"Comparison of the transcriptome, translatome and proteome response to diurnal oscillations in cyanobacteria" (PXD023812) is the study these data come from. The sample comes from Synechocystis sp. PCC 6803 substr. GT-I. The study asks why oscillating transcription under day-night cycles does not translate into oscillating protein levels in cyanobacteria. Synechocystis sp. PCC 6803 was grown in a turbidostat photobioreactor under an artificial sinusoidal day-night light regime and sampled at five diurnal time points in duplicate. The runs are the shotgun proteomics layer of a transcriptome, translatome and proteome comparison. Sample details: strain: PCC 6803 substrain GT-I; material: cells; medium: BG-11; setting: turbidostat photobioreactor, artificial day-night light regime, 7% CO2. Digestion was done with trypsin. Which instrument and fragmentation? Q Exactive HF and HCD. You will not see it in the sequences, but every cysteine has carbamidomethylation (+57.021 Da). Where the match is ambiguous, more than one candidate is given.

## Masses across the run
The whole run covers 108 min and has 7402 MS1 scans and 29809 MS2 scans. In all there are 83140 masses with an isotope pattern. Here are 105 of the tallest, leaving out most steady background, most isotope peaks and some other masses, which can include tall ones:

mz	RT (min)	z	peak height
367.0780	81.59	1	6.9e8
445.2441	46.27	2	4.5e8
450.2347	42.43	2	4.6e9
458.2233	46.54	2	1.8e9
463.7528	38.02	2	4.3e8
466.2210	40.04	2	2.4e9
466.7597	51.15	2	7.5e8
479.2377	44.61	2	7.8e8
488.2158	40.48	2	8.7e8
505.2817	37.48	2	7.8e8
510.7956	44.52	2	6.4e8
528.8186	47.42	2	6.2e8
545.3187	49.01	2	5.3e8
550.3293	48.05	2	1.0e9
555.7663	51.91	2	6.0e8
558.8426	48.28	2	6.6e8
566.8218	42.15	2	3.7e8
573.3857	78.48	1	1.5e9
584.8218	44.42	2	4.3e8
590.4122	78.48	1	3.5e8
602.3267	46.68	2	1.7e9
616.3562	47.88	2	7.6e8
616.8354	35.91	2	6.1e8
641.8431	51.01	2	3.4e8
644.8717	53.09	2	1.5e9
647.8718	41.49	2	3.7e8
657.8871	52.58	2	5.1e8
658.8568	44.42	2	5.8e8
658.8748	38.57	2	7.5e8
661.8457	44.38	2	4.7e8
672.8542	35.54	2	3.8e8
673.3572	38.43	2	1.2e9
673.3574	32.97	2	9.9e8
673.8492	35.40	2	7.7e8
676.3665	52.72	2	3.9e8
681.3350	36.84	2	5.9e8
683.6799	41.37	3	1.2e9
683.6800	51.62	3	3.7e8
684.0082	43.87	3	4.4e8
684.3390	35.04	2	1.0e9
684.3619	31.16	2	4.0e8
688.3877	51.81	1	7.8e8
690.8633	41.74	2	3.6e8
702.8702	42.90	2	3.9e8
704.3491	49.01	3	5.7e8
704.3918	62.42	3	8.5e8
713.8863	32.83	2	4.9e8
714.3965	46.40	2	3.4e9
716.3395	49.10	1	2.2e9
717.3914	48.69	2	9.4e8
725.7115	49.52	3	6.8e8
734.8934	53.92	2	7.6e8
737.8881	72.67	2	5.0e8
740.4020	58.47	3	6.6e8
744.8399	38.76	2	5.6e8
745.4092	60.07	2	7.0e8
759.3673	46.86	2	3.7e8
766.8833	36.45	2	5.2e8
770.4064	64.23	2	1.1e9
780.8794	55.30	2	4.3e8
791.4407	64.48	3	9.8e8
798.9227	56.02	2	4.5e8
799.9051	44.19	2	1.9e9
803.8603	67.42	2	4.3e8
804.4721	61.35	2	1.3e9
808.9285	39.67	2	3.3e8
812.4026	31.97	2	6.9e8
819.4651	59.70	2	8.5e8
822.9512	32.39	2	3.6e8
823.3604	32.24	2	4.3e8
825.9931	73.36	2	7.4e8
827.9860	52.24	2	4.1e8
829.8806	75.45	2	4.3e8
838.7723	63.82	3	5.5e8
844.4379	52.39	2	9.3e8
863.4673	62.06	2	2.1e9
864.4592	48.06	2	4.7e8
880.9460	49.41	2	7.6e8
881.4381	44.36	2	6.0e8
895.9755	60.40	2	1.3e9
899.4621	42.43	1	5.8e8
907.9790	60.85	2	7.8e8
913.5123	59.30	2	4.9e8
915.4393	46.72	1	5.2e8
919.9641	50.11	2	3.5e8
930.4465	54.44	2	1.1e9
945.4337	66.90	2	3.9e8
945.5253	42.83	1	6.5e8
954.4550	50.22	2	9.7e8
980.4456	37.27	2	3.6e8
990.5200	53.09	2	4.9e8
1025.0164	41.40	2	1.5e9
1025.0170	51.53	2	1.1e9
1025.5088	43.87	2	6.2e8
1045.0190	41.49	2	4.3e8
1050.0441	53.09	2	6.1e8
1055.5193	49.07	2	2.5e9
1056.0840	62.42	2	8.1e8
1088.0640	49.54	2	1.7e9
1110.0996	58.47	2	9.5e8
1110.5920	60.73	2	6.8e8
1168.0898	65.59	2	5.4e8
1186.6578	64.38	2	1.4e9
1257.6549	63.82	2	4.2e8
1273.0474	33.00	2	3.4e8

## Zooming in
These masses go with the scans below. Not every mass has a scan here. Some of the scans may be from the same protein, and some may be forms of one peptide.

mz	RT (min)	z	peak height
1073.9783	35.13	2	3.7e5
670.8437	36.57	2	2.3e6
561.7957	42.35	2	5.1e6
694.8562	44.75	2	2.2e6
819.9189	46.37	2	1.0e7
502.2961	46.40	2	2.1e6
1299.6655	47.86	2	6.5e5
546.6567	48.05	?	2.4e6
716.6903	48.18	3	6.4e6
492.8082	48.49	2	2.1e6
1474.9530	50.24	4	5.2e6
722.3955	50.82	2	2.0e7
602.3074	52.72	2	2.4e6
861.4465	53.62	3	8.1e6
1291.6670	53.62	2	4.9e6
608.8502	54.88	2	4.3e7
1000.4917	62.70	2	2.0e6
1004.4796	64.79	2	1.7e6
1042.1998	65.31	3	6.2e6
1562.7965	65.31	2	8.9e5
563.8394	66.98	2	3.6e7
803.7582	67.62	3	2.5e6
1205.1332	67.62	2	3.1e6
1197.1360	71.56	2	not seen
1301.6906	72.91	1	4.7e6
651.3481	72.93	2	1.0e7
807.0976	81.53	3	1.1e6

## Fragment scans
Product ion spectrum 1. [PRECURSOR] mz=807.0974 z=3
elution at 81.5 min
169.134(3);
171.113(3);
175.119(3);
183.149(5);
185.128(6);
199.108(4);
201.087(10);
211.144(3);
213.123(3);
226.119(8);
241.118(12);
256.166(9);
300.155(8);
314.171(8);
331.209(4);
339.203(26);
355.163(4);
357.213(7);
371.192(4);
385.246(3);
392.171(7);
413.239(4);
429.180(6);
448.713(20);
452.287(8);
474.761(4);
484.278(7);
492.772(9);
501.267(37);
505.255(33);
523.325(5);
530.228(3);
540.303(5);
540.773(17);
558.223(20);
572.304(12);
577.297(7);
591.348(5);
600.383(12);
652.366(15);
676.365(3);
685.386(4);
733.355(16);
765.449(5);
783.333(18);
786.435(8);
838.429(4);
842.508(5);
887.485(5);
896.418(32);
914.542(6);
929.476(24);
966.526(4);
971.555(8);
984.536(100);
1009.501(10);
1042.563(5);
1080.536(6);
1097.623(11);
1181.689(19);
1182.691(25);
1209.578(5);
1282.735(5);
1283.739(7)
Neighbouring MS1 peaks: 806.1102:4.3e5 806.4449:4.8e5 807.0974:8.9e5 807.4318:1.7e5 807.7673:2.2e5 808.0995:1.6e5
Peptide call: [Delta:H(2)C(2)]-VDMGEPQLLAELIPTTLAPAGEK
Confidence: fairly confident
Matched peaks:
mz,ion
171.113,internal PT-CO
183.149,internal IP-CO
185.128,internal LA
199.108,internal PT
201.087,internal AE
211.144,internal IP
213.123,a2
226.119,internal PQ
241.118,b2
300.155,internal PTT
314.171,internal LAE
339.203,internal PQL
355.163,internal EPQ
413.239,internal IPTT
429.180,b4
452.287,internal PQLL
484.278,internal PTTLA
492.772,y10++
501.267,y5
523.325,internal PQLLA
530.228,a5
540.303,y11-H2O++
558.223,b5
572.304,y6
652.366,internal PQLLAE
685.386,y7
783.333,b7
786.435,y8
887.485,y9
896.418,b8
966.526,y10-H2O
984.536,y10
1009.501,b9
1080.536,b10
1097.623,y11
1209.578,b11

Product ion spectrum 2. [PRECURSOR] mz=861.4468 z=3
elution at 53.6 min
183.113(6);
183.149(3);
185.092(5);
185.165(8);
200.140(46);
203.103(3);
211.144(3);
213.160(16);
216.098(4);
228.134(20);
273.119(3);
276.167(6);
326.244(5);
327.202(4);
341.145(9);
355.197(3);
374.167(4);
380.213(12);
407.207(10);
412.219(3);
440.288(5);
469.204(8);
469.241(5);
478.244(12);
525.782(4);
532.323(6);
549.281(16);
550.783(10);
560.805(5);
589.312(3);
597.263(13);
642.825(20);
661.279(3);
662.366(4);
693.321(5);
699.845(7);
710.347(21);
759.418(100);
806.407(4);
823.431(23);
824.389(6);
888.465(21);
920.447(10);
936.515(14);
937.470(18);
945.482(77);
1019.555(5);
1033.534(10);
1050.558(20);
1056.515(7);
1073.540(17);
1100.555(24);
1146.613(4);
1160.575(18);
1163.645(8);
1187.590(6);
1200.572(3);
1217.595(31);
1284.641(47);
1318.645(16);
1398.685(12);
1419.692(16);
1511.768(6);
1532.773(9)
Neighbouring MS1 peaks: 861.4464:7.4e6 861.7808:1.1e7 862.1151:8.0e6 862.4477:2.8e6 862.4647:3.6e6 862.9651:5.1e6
Peptide call: NLPDQQQLILTTGSQGEPLAAMTR
Confidence: confident
Matched peaks:
mz,ion
183.149,internal LP-CO
185.092,internal TT-H2O
200.140,a2
203.103,internal TT
211.144,internal LP
216.098,internal SQ
228.134,b2
273.119,internal GSQ
276.167,y2
341.145,internal PDQ
374.167,internal TGSQ
380.213,y7++
407.207,y3
469.204,internal PDQQ
478.244,y4
549.281,y5
597.263,internal PDQQQ
662.366,y6
710.347,y14++
759.418,y7
823.431,y16++
824.389,b7
888.465,y8
920.447,b8-NH3
937.470,b8
945.482,y9
1033.534,b9-NH3
1050.558,b9
1056.515,y10-NH3
1073.540,y10
1146.613,b10-NH3
1160.575,y11
1163.645,b10
1200.572,y12-NH3
1217.595,y12
1318.645,y13
1419.692,y14
1532.773,y15

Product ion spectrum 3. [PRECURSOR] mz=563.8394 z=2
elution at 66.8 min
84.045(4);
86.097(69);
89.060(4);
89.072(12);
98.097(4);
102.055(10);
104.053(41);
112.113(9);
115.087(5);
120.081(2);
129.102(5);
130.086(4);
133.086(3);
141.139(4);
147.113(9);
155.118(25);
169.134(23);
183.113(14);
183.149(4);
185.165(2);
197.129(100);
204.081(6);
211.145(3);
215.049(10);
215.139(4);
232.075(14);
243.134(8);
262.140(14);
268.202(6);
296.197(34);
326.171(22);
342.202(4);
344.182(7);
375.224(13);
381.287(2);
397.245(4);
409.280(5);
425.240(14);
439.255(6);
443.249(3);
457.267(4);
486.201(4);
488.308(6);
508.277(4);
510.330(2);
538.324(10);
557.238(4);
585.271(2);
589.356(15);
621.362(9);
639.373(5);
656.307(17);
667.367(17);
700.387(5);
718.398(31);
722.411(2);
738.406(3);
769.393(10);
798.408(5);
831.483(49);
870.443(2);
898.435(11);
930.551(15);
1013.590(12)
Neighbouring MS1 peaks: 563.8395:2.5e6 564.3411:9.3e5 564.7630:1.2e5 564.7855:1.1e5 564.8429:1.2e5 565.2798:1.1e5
Peptide call: [Delta:H(2)C(2)]-IGVIETLLDK
Confidence: leaning
Matched peaks:
mz,ion
84.045,immonium E-H2O
86.097,immonium L/I
102.055,immonium E
112.113,a1
129.102,y1-H2O
130.086,y1-NH3
147.113,y1
169.134,a2
197.129,b2
215.139,internal TL
243.134,internal IE
262.140,y2
268.202,a3
296.197,b3
326.171,internal IET-H2O
342.202,internal VIE
344.182,internal IET
375.224,y3
381.287,a4
409.280,b4
443.249,internal VIET
457.267,y8-NH3++
488.308,y4
510.330,a5
538.324,b5
589.356,y5
621.362,b6-H2O
639.373,b6
700.387,y6-H2O
718.398,y6
831.483,y7
930.551,y8

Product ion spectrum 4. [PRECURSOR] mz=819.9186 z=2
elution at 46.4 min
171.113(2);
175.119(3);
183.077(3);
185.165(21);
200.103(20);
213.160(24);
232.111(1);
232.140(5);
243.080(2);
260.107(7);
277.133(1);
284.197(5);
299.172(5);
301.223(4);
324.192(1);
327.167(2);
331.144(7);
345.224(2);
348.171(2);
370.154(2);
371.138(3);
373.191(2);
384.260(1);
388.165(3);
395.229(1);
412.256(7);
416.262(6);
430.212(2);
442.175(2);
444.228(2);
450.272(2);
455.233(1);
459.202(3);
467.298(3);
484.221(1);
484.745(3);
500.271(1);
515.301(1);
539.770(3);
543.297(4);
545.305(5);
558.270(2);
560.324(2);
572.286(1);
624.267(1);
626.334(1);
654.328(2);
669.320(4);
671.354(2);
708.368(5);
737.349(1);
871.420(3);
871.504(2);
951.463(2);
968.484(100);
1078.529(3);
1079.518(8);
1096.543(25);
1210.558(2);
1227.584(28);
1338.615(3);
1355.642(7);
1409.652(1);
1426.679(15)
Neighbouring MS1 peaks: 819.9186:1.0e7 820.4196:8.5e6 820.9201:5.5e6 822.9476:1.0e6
Peptide call: LVAQMQPYYEALGR
Confidence: confident
Matched peaks:
mz,ion
171.113,internal VA
175.119,y1
185.165,a2
200.103,internal AQ
213.160,b2
232.111,internal QM-CO
232.140,y2
260.107,internal QM
284.197,b3
299.172,internal VAQ
331.144,internal AQM
345.224,y3
384.260,a4
388.165,internal QMQ
395.229,b4-NH3
412.256,b4
416.262,y4
430.212,internal VAQM
459.202,internal AQMQ
484.745,y8++
515.301,a5
539.770,y9-H2O++
543.297,b5
545.305,y5
624.267,internal PYYEA
654.328,b6-NH3
669.320,y11-H2O++
671.354,b6
708.368,y6
737.349,internal PYYEAL
951.463,y8-NH3
968.484,y8
1078.529,y9-H2O
1079.518,y9-NH3
1096.543,y9
1210.558,y10-NH3
1227.584,y10
1338.615,y11-NH3
1355.642,y11
1409.652,y12-NH3
1426.679,y12

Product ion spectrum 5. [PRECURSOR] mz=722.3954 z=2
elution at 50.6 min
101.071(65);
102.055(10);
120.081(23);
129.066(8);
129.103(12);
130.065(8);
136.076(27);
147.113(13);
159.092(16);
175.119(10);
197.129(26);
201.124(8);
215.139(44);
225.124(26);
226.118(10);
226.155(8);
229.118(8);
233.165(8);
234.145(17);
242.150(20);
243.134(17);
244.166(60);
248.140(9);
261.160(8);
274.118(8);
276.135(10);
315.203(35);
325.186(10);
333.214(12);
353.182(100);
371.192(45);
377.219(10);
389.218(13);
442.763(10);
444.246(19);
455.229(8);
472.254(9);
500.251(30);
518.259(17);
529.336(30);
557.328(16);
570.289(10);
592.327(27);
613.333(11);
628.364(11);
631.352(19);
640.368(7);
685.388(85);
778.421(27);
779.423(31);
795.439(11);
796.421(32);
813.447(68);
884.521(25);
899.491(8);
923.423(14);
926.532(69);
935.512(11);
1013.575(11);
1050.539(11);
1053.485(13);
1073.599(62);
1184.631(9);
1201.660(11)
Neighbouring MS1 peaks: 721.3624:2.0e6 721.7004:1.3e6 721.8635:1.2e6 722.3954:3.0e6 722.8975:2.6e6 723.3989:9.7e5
Peptide call: ELQFLQGAIEAPK
Confidence: confident
Matched peaks:
mz,ion
101.071,immonium Q
102.055,a1
120.081,immonium F
129.066,internal GA
129.103,y1-H2O
147.113,y1
215.139,a2
225.124,b2-H2O
226.155,y2-H2O
233.165,internal FL-CO
242.150,internal LQ
243.134,b2
244.166,y2
248.140,internal QF-CO
261.160,internal FL
276.135,internal QF
315.203,y3
353.182,b3-H2O
371.192,b3
389.218,internal LQF
444.246,y4
500.251,b4-H2O
518.259,b4
557.328,y5
592.327,y11-H2O++
613.333,b5-H2O
628.364,y6
631.352,b5
685.388,y7
795.439,y8-H2O
796.421,y8-NH3
813.447,y8
926.532,y9
1073.599,y10
1184.631,y11-NH3
1201.660,y11

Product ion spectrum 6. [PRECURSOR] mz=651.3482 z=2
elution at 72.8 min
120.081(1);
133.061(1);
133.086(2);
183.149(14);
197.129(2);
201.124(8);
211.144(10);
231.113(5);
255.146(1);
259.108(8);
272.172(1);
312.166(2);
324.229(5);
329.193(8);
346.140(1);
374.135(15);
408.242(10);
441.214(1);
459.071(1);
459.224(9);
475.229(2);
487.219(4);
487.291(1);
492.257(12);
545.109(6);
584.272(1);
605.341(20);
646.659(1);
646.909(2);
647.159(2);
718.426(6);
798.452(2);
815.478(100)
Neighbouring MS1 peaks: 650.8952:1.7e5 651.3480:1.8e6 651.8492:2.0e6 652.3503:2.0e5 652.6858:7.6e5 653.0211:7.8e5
Peptide call: [Gln->pyro-Glu]-QFDIPIIYGPR
Confidence: confident
Matched peaks:
mz,ion
120.081,immonium F
183.149,internal IP-CO
211.144,internal IP
231.113,a2
255.146,y2-NH3
259.108,b2
272.172,y2
312.166,y3-NH3
324.229,internal IPI
329.193,y3
346.140,a3
374.135,b3
408.242,y7++
459.224,a4
475.229,y4-NH3
487.219,b4
487.291,internal PIIY
492.257,y4
584.272,b5
605.341,y5
718.426,y6
798.452,y7-NH3
815.478,y7

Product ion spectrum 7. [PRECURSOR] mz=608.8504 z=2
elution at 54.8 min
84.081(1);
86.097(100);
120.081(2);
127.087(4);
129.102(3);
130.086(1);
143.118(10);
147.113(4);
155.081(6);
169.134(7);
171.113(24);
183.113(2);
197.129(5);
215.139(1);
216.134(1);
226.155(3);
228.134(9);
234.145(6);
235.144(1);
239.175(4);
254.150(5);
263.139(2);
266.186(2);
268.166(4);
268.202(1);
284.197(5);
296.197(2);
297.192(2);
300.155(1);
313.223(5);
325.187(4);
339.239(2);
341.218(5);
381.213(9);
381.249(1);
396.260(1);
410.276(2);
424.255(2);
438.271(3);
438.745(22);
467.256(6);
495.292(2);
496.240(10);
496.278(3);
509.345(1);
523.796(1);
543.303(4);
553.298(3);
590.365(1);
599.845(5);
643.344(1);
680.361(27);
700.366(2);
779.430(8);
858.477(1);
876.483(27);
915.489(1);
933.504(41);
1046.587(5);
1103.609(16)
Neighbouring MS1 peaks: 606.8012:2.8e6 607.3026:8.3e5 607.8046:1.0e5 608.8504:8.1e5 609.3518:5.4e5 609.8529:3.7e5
Peptide call: IGLGPVALDFSK
Confidence: confident
Matched peaks:
mz,ion
84.081,immonium K-NH3
86.097,immonium L/I
120.081,immonium F
127.087,internal GP-CO
129.102,y1-H2O
130.086,y1-NH3
143.118,a2
147.113,y1
155.081,internal GP
169.134,internal PV-CO
171.113,b2
197.129,internal PV
216.134,y2-H2O
228.134,internal GLG
234.145,y2
254.150,internal GPV
266.186,b3-H2O
268.166,internal LGP
284.197,b3
300.155,internal ALD
313.223,a4
325.187,internal GLGP
341.218,b4
381.213,y3
381.249,internal PVAL
410.276,a5
438.271,b5
438.745,y8++
467.256,y9++
496.240,y4
496.278,internal PVALD
523.796,y10++
543.303,y11-H2O++
590.365,b7-H2O
599.845,parent-H2O++
643.344,internal PVALDF
680.361,y6
779.430,y7
858.477,y8-H2O
876.483,y8
915.489,y9-H2O
933.504,y9
1046.587,y10
1103.609,y11

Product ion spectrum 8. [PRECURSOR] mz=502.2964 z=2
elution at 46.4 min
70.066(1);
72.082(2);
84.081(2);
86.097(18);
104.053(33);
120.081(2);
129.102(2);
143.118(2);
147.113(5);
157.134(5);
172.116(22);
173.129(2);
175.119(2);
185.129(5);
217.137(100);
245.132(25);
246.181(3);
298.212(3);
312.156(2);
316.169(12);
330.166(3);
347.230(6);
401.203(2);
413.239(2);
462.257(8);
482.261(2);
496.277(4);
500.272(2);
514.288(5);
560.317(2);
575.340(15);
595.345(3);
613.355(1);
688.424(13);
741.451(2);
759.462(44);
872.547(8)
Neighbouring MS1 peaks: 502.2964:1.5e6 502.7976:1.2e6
Peptide call: MLALIDTVK
Confidence: confident
Matched peaks:
mz,ion
72.082,immonium V
84.081,immonium K-NH3
86.097,immonium L/I
104.053,immonium M
129.102,y1-H2O
147.113,y1
157.134,internal LA-CO
185.129,internal LA
217.137,a2
245.132,b2
246.181,y2
298.212,internal LAL
312.156,internal IDT-H2O
316.169,b3
330.166,internal IDT
347.230,y3
413.239,internal ALID
462.257,y4
575.340,y5
688.424,y6
741.451,y7-H2O
759.462,y7
872.547,y8

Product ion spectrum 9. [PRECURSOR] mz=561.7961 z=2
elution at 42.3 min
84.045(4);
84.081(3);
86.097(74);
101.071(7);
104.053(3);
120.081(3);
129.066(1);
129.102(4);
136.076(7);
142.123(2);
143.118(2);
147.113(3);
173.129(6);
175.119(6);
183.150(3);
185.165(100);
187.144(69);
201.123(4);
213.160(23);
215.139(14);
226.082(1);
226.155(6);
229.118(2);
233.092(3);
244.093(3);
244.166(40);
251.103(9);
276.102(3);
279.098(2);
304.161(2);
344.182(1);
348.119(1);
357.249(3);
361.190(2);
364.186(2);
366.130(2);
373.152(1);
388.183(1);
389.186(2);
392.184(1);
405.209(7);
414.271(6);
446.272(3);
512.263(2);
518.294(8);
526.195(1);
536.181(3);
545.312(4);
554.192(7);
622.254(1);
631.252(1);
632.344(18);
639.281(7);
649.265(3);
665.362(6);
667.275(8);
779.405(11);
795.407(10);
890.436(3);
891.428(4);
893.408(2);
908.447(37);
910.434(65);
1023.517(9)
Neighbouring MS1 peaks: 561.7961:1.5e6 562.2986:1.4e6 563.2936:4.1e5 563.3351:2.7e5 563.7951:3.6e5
Peptide call: TIENFLTER
Confidence: fairly confident
Matched peaks:
mz,ion
84.045,immonium E-H2O
86.097,immonium L/I
120.081,immonium F
175.119,y1
187.144,a2
215.139,b2
304.161,y2
344.182,b3
388.183,y3-NH3
405.209,y3
518.294,y4
665.362,y5
779.405,y6
890.436,y7-H2O
891.428,y7-NH3
908.447,y7

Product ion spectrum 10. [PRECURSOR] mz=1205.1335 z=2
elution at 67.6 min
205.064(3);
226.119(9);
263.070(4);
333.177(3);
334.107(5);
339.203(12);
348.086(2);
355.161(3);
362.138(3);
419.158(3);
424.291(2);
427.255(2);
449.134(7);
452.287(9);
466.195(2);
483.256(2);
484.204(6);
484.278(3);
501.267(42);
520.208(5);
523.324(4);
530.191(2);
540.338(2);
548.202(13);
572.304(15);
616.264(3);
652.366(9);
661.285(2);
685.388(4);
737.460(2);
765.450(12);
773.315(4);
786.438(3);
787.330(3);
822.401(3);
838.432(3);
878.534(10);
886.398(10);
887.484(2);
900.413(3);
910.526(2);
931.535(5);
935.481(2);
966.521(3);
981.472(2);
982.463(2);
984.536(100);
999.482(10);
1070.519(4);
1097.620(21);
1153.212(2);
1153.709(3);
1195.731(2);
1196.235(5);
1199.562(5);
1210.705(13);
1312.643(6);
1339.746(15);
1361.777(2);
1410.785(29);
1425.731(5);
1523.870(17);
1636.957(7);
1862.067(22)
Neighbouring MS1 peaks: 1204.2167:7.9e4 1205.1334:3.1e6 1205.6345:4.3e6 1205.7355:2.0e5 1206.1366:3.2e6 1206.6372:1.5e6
Relative to scan 1, this peptide measures about 10.02 Da lighter. The peaks in common include that scan's y5, y6, y7, y8, y9, y10 and y11. Moved by the same mass: scan 1's b4 to 419.158, b5 to 548.202, b7 to 773.315, b8 to 886.398, b9 to 999.482.
Peptide call: VDM[Oxidation]GEPQLLAELIPTTLAPAGEK
Confidence: confident
Matched peaks:
mz,ion
205.064,internal M[Oxidation]G
226.119,internal PQ
263.070,internal DM[Oxidation]
333.177,y3
334.107,internal M[Oxidation]GE
339.203,internal PQL
355.161,b4-CH4SO
362.138,b3
419.158,b4
427.255,internal LLAE
449.134,internal DM[Oxidation]GE
452.287,internal PQLL
483.256,y5-H2O
484.204,b5-CH4SO
484.278,internal PTTLA
501.267,y5
520.208,a5
523.324,internal PQLLA
530.191,b5-H2O
548.202,b5
572.304,y6
652.366,internal PQLLAE
685.388,y7
773.315,b7
786.438,y8
822.401,b8-CH4SO
886.398,b8
887.484,y9
931.535,y18++
935.481,b9-CH4SO
966.521,y10-H2O
981.472,b9-H2O
982.463,b9-NH3
984.536,y10
999.482,b9
1070.519,b10
1097.620,y11
1199.562,b11
1210.705,y12
1312.643,b12
1339.746,y13
1410.785,y14
1425.731,b13
1523.870,y15
1636.957,y16
1862.067,y18

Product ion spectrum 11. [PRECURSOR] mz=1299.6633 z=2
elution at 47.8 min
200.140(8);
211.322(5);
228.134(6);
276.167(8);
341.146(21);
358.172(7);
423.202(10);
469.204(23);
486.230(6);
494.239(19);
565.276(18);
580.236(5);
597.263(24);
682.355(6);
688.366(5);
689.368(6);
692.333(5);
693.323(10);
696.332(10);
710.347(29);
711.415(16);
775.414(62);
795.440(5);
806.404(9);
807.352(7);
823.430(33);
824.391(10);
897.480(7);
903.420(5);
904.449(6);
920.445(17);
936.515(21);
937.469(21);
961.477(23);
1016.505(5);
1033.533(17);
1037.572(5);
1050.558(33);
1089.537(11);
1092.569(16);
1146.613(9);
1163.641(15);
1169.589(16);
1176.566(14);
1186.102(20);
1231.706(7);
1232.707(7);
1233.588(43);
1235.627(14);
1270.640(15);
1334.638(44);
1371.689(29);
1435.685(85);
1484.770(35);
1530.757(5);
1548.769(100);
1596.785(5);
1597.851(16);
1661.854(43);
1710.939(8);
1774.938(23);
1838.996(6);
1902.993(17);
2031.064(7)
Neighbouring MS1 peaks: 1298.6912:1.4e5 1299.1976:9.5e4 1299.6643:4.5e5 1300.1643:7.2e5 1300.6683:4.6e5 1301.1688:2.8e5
Relative to scan 2, this peptide measures about 15.99 Da heavier. Shared peaks include scan 2's b2, b7, b8, b9, b10 and y2. Shifted by that mass: scan 2's y3 to 423.202, y4 to 494.239, y5 to 565.276, y7 to 775.414, y8 to 904.449.
Peptide call: NLPDQQQLILTTGSQGEPLAAM[Oxidation]TR
Confidence: confident
Matched peaks:
mz,ion
200.140,a2
228.134,b2
276.167,y2
341.146,internal PDQ
423.202,y3
469.204,internal PDQQ
494.239,y4
565.276,y5
597.263,internal PDQQQ
696.332,b6
710.347,internal PDQQQL
711.415,y7-CH4SO
775.414,y7
824.391,b7
897.480,y9-CH4SO
904.449,y8
920.445,b8-NH3
937.469,b8
961.477,y9
1033.533,b9-NH3
1050.558,b9
1089.537,y10
1146.613,b10-NH3
1163.641,b10
1169.589,y12-CH4SO
1176.566,y11
1186.102,y22++
1233.588,y12
1270.640,y13-CH4SO
1334.638,y13
1371.689,y14-CH4SO
1435.685,y14
1484.770,y15-CH4SO
1530.757,y15-H2O
1548.769,y15
1597.851,y16-CH4SO
1661.854,y16
1710.939,y17-CH4SO
1774.938,y17
1838.996,y18-CH4SO
1902.993,y18
2031.064,y19

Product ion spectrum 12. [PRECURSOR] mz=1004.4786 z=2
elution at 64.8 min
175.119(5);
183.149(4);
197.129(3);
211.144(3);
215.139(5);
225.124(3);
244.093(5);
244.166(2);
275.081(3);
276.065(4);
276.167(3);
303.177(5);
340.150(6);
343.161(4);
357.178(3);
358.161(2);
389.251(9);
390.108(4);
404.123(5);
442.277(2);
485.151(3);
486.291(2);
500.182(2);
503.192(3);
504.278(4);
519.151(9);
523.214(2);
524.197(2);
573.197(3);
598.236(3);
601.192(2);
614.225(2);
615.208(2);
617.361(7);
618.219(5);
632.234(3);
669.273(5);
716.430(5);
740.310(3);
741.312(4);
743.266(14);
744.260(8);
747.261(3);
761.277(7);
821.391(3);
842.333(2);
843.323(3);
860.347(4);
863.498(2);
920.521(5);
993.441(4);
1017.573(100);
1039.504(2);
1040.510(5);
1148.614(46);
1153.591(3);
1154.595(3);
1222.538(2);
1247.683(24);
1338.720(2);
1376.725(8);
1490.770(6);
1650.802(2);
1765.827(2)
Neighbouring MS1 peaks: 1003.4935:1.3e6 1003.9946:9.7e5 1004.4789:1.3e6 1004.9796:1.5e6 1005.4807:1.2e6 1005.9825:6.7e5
Peptide call: EIDCNEVMPGFVLDLTR
Confidence: confident
Matched peaks:
mz,ion
175.119,y1
215.139,a2
225.124,b2-H2O
244.093,internal NE
275.081,internal CN
276.065,internal DC
276.167,y2
340.150,b3-H2O
343.161,internal NEV
358.161,b3
389.251,y3
390.108,internal DCN
404.123,internal CNE
500.182,b4-H2O
503.192,internal IDCN
504.278,y4
519.151,internal DCNE
614.225,b5-H2O
615.208,b5-NH3
617.361,y5
632.234,b5
716.430,y6
743.266,b6-H2O
761.277,b6
842.333,b7-H2O
843.323,b7-NH3
860.347,b7
863.498,y7
920.521,y8
1017.573,y9
1148.614,y10
1247.683,y11
1376.725,y12
1490.770,y13
1650.802,y14
1765.827,y15

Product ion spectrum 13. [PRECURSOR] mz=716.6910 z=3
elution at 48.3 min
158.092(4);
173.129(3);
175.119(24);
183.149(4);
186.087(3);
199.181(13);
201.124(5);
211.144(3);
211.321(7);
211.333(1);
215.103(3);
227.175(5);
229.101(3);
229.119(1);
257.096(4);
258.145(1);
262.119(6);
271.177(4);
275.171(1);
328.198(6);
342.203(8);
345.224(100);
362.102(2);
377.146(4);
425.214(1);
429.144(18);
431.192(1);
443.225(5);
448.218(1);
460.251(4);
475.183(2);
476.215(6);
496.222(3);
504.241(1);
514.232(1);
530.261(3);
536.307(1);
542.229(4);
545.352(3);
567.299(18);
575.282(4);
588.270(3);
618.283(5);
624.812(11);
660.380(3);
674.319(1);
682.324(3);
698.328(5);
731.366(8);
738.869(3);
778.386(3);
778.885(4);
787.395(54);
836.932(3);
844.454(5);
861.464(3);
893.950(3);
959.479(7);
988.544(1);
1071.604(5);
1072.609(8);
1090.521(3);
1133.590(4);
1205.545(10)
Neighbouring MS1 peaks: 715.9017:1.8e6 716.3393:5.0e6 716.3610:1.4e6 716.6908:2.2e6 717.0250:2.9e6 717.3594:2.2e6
Peptide call: VDFNVPLDN[Deamidated]GSITDDTRIR
Confidence: confident
Matched peaks:
mz,ion
158.092,y1-NH3
175.119,y1
215.103,b2
258.145,internal GSI
271.177,y2-NH3
377.146,internal DFN
448.218,a4
476.215,b4
545.352,y4
567.299,y10++
575.282,b5
624.812,y11++
660.380,y5
682.324,y12++
738.869,y13++
778.386,y14-H2O++
778.885,y14-NH3++
787.395,y14++
836.932,y15++
893.950,y16++
1133.590,y10

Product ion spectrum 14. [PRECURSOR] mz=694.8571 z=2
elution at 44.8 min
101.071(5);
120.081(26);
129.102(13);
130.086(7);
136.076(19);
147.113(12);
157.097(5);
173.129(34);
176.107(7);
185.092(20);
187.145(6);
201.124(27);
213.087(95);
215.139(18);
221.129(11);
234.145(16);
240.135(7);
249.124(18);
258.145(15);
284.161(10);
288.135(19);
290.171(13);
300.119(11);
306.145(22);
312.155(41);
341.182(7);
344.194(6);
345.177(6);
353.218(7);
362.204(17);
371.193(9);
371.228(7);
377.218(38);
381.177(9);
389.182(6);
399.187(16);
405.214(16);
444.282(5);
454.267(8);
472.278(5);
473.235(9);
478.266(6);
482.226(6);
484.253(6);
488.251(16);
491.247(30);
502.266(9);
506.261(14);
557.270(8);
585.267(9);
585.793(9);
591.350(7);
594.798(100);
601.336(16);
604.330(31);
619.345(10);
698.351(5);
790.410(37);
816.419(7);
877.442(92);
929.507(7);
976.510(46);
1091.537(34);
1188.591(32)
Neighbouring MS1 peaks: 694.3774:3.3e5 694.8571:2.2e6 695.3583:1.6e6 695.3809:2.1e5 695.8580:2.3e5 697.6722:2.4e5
Peptide call: LSPDVSWIEQSK
Confidence: confident
Matched peaks:
mz,ion
101.071,immonium Q
129.102,y1-H2O
130.086,y1-NH3
147.113,y1
157.097,internal SP-CO
173.129,a2
185.092,internal SP
201.124,b2
213.087,internal PD
234.145,y2
300.119,internal SPD
312.155,internal PDV
344.194,y3-H2O
345.177,y3-NH3
362.204,y3
371.193,internal IEQ
399.187,internal SPDV
473.235,y4-H2O
491.247,y4
557.270,internal WIEQ
585.267,internal PDVSW
585.793,y10-H2O++
594.798,y10++
604.330,y5
698.351,internal PDVSWI
790.410,y6
877.442,y7
976.510,y8
1091.537,y9
1188.591,y10

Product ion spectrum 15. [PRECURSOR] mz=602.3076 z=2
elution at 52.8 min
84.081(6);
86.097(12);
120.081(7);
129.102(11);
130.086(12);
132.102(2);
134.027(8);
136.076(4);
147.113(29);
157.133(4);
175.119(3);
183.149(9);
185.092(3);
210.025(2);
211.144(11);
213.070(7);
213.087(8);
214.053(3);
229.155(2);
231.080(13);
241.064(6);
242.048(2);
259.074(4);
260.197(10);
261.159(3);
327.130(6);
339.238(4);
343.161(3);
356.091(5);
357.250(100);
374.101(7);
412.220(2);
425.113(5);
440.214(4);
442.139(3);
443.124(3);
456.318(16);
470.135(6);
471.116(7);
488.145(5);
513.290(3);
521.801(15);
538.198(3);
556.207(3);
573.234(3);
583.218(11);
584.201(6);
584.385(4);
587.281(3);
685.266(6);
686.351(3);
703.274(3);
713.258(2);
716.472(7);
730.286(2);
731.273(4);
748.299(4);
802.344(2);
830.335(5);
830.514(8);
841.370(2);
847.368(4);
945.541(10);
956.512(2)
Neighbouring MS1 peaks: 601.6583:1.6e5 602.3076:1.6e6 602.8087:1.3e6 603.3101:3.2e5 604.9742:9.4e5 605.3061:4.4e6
Peptide call: not identified

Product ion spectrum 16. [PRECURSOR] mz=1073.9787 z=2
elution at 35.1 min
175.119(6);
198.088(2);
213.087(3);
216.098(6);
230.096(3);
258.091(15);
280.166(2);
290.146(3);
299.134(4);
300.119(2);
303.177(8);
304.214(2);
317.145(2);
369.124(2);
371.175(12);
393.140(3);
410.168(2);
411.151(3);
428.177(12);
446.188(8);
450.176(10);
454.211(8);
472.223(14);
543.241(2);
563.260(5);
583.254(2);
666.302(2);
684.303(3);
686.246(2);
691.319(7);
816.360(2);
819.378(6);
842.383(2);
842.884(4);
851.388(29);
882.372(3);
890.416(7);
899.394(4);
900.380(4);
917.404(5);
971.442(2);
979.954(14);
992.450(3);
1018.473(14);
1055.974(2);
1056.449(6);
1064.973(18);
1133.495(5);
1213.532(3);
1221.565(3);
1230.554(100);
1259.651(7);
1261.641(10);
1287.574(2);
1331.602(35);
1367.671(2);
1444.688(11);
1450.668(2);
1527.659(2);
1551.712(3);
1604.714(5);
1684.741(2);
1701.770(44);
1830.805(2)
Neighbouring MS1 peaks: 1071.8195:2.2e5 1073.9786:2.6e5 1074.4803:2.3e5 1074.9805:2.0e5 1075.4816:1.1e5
Peptide call: QSTEPCLTPDQAQQLCDR
Confidence: confident
Matched peaks:
mz,ion
175.119,y1
198.088,b2-H2O
213.087,internal PD
216.098,b2
230.096,internal PC-CO
258.091,internal PC
290.146,y2
299.134,b3-H2O
300.119,b3-NH3
317.145,b3
371.175,internal PCL
428.177,b4-H2O
446.188,b4
450.176,y3
472.223,internal PCLT
543.241,b5
563.260,y4
666.302,y11++
684.303,internal PCLTPD
686.246,b6-NH3
691.319,y5
816.360,b7
819.378,y6
842.383,y14-H2O++
842.884,y14-H2O++ isotope
851.388,y14++
890.416,y7
899.394,b8-H2O
900.380,b8-NH3
917.404,b8
1018.473,y8
1064.973,parent-H2O++
1133.495,y9
1213.532,y10-NH3
1230.554,y10
1331.602,y11
1444.688,y12
1604.714,y13
1684.741,y14-NH3
1701.770,y14
1830.805,y15

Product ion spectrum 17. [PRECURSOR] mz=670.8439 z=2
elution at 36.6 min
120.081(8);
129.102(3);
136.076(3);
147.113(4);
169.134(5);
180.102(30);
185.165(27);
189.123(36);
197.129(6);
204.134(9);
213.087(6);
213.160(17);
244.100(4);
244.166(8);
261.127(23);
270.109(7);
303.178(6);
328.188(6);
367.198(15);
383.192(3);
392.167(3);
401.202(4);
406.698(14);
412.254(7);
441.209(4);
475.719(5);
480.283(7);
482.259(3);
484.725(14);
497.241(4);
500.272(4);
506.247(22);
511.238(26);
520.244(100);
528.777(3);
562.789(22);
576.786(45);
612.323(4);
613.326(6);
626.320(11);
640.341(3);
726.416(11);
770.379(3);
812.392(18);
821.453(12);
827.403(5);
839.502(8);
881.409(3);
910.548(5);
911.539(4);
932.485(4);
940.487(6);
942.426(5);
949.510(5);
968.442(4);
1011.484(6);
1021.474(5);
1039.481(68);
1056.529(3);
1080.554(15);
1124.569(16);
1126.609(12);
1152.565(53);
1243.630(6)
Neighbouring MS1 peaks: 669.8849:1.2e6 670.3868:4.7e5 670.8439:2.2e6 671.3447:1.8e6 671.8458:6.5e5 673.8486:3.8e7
Peptide call: LM[Oxidation]MQGANVIYGK
Confidence: fairly confident
Matched peaks:
mz,ion
129.102,y1-H2O
136.076,immonium Y
147.113,y1
197.129,b2-CH4SO
204.134,y2
261.127,b2
367.198,y3
392.167,b3
480.283,y4
821.453,y8
932.485,y9-NH3
949.510,y9
1080.554,y10

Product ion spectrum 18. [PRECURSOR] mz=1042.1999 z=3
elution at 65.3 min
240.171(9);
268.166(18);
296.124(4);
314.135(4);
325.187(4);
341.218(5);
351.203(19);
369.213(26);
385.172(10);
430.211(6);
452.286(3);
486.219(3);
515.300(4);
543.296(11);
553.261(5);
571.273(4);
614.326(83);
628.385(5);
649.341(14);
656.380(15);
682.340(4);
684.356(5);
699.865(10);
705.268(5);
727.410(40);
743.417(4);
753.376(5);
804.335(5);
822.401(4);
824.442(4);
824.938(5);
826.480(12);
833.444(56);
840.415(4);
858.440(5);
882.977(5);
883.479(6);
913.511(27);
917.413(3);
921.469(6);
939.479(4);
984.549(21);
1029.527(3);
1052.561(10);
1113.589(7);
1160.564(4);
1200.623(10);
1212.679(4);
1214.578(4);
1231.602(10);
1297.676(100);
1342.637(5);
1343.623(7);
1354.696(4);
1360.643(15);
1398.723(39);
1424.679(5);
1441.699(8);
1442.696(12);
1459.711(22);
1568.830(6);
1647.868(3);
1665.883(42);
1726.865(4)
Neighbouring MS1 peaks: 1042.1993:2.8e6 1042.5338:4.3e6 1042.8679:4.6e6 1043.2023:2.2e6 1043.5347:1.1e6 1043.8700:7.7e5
Peptide call: GVLCLLSDSTNAEVPGITPSEASVIPNLDR
Confidence: confident
Matched peaks:
mz,ion
268.166,internal PGI
296.124,internal PSE-H2O
314.135,internal PSE
325.187,internal IPN
369.213,internal PGIT
385.172,internal PSEA
430.211,b4
515.300,a5
543.296,b5
571.273,internal PSEASV
614.326,y5
628.385,a6
649.341,y12++
656.380,b6
699.865,y13++
727.410,y6
743.417,b7
824.442,y16-H2O++
824.938,y16-NH3++
826.480,y7
833.444,y16++
858.440,b8
882.977,y17++
883.479,y17++ isotope
913.511,y8
984.549,y9
1113.589,y10
1160.564,b11
1200.623,y11
1214.578,b12-NH3
1231.602,b12
1297.676,y12
1342.637,b13-H2O
1343.623,b13-NH3
1360.643,b13
1398.723,y13
1441.699,b14-H2O
1442.696,b14-NH3
1459.711,b14
1568.830,y15
1647.868,y16-H2O
1665.883,y16
1726.865,b17

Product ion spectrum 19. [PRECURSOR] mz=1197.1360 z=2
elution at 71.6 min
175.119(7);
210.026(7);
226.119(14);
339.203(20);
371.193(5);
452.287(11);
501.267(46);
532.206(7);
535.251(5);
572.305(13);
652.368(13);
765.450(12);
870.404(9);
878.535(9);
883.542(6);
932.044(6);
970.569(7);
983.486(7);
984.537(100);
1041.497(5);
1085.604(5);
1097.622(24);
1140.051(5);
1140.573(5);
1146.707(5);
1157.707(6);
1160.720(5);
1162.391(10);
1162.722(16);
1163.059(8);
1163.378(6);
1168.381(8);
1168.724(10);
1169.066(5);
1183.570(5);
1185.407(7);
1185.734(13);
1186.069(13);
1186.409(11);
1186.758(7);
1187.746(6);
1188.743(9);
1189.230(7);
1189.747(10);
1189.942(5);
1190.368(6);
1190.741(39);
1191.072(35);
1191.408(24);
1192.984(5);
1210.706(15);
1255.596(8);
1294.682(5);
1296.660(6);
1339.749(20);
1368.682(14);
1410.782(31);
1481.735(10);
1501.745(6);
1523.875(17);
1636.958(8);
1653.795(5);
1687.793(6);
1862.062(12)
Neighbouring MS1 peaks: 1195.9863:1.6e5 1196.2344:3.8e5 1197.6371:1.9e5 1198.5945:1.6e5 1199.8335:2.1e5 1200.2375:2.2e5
Relative to scan 10, this peptide measures about 15.99 Da lighter. Shared peaks include that scan's y10, y11, y12, y13, y14, y15, y16 and y18. Moved by the same mass: scan 10's b5 to 532.206, b8 to 870.404, b9 to 983.486, b11 to 1183.570, b12 to 1296.660.
Peptide call: VDMGEPQLLAELIPTTLAPAGEK
Confidence: fairly confident
Matched peaks:
mz,ion
226.119,internal PQ
339.203,internal PQL
452.287,internal PQLL
501.267,y5
532.206,b5
572.305,y6
652.368,internal PQLLAE
870.404,b8
983.486,b9
984.537,y10
1097.622,y11
1183.570,b11
1210.706,y12
1296.660,b12
1339.749,y13
1410.782,y14
1523.875,y15
1636.958,y16
1862.062,y18

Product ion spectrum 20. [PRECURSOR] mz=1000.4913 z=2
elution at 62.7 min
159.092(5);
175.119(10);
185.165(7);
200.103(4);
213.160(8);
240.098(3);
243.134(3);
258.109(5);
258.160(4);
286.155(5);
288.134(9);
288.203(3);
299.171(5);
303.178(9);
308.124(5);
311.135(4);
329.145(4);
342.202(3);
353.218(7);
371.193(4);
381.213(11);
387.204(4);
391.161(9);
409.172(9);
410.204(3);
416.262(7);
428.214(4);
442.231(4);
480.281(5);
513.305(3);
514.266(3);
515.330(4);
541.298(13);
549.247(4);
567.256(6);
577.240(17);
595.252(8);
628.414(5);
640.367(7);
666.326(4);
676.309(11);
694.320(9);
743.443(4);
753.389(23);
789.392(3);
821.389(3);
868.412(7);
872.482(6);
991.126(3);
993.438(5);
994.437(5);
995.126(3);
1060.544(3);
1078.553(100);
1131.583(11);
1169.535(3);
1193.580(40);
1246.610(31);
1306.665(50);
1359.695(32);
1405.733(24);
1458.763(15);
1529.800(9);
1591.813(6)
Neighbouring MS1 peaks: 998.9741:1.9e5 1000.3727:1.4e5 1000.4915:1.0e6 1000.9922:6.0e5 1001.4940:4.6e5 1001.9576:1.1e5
Peptide call: SGYTWVLDPIDGTSSFVR
Confidence: confident
Matched peaks:
mz,ion
159.092,immonium W
175.119,y1
258.160,internal WV-CO
286.155,internal WV
288.134,internal TW
308.124,b3
387.204,internal TWV
391.161,b4-H2O
409.172,b4
514.266,internal WVLD
567.256,a5
577.240,b5-H2O
595.252,b5
666.326,a6
676.309,b6-H2O
694.320,b6
753.389,y7
789.392,b7-H2O
868.412,y8
1060.544,y10-H2O
1078.553,y10
1193.580,y11
1306.665,y12
1405.733,y13
1591.813,y14
Further peaks fit a co-eluting peptide: VLEQAVIDMQEDLVQLR [z=2] - b2 213.160, y2 288.203, b3 342.202, y3 416.262, y4 515.330, b5 541.298, y5 628.414, b6 640.367, y6 743.443, y7 872.482, y9 1131.583, y10 1246.610, y11 1359.695, y12 1458.763, y13 1529.800

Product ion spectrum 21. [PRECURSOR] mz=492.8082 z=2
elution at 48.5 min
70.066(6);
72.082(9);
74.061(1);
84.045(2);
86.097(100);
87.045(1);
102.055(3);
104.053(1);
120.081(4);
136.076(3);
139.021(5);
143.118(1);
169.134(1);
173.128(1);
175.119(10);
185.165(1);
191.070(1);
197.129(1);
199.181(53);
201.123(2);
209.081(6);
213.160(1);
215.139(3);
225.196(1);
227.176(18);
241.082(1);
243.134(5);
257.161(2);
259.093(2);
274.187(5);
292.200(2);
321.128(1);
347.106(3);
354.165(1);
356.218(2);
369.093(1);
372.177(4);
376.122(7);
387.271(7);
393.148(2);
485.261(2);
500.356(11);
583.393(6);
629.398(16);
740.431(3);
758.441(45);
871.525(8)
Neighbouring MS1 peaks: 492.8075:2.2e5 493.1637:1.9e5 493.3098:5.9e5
Peptide call: LLEELIVR
Confidence: confident
Matched peaks:
mz,ion
72.082,immonium V
84.045,immonium E-H2O
86.097,immonium L/I
102.055,immonium E
175.119,y1
185.165,internal IV-CO
199.181,a2
213.160,internal IV
215.139,internal LE-CO
227.176,b2
241.082,internal EE-H2O
243.134,internal LE
257.161,y2-NH3
259.093,internal EE
274.187,y2
354.165,internal LEE-H2O
356.218,b3
372.177,internal LEE
387.271,y3
485.261,b4
500.356,y4
629.398,y5
740.431,y6-H2O
758.441,y6
871.525,y7

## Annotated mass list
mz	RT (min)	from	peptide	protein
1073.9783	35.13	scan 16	QSTEPCLTPDQAQQLCDR	dapF
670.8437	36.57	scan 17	LM[Oxidation]MQGANVIYGK	rnj
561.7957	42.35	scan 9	TIENFLTER	rnj
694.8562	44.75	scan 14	LSPDVSWIEQSK	Sll1938 protein (P73083)
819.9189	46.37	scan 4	LVAQMQPYYEALGR	Slr1535 protein (P73420)
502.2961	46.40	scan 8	MLALIDTVK	Slr0651 protein (P74560)
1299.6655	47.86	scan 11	NLPDQQQLILTTGSQGEPLAAM[Oxidation]TR	rnj
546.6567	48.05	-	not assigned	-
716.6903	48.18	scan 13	VDFNVPLDN[Deamidated]GSITDDTRIR	pgk
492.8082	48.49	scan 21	LLEELIVR	rnj
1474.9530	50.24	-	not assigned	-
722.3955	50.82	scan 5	ELQFLQGAIEAPK	pgk
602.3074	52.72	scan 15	not assigned	-
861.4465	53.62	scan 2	NLPDQQQLILTTGSQGEPLAAMTR	rnj
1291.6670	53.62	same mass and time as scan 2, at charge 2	NLPDQQQLILTTGSQGEPLAAMTR	rnj
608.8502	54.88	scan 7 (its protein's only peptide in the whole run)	IGLGPVALDFSK	Sll0272 protein (P74394) (rests on one peptide)
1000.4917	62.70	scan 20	SGYTWVLDPIDGTSSFVR	suhB
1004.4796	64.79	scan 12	EIDCNEVMPGFVLDLTR	Sll1938 protein (P73083)
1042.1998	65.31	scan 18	GVLCLLSDSTNAEVPGITPSEASVIPNLDR	rnj
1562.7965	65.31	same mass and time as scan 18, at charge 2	GVLCLLSDSTNAEVPGITPSEASVIPNLDR	rnj
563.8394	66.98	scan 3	[Delta:H(2)C(2)]-IGVIETLLDK (uncertain)	pgk, if the peptide is right
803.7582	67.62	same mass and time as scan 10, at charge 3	VDM[Oxidation]GEPQLLAELIPTTLAPAGEK	dapF
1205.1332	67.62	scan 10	VDM[Oxidation]GEPQLLAELIPTTLAPAGEK	dapF
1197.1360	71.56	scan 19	VDMGEPQLLAELIPTTLAPAGEK	dapF
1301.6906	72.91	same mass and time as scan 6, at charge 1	[Gln->pyro-Glu]-QFDIPIIYGPR	rnj
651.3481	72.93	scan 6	[Gln->pyro-Glu]-QFDIPIIYGPR	rnj
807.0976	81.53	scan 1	[Delta:H(2)C(2)]-VDMGEPQLLAELIPTTLAPAGEK	dapF

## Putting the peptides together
- Scans 1, 10, 16 and 19: 2 peptides of Diaminopimelate epimerase (dapF, P74667). These scans cover residues 22-39 and 118-140 of its 279 residues.
- Scans 2, 6, 9, 11, 17, 18 and 21: 6 peptides of Ribonuclease J (rnj, P54123). These scans cover residues 90-100, 192-221, 291-314, 352-363 and 500-516 of its 640 residues.
- Scans 5 and 13: 2 peptides of Phosphoglycerate kinase (pgk, P74421). These scans cover residues 24-42 and 179-191 of its 401 residues. Scan 3 may belong here too.
- Scans 12 and 14: 2 peptides of Sll1938 protein (sll1938, P73083). These scans cover residues 102-113 and 185-201 of its 203 residues.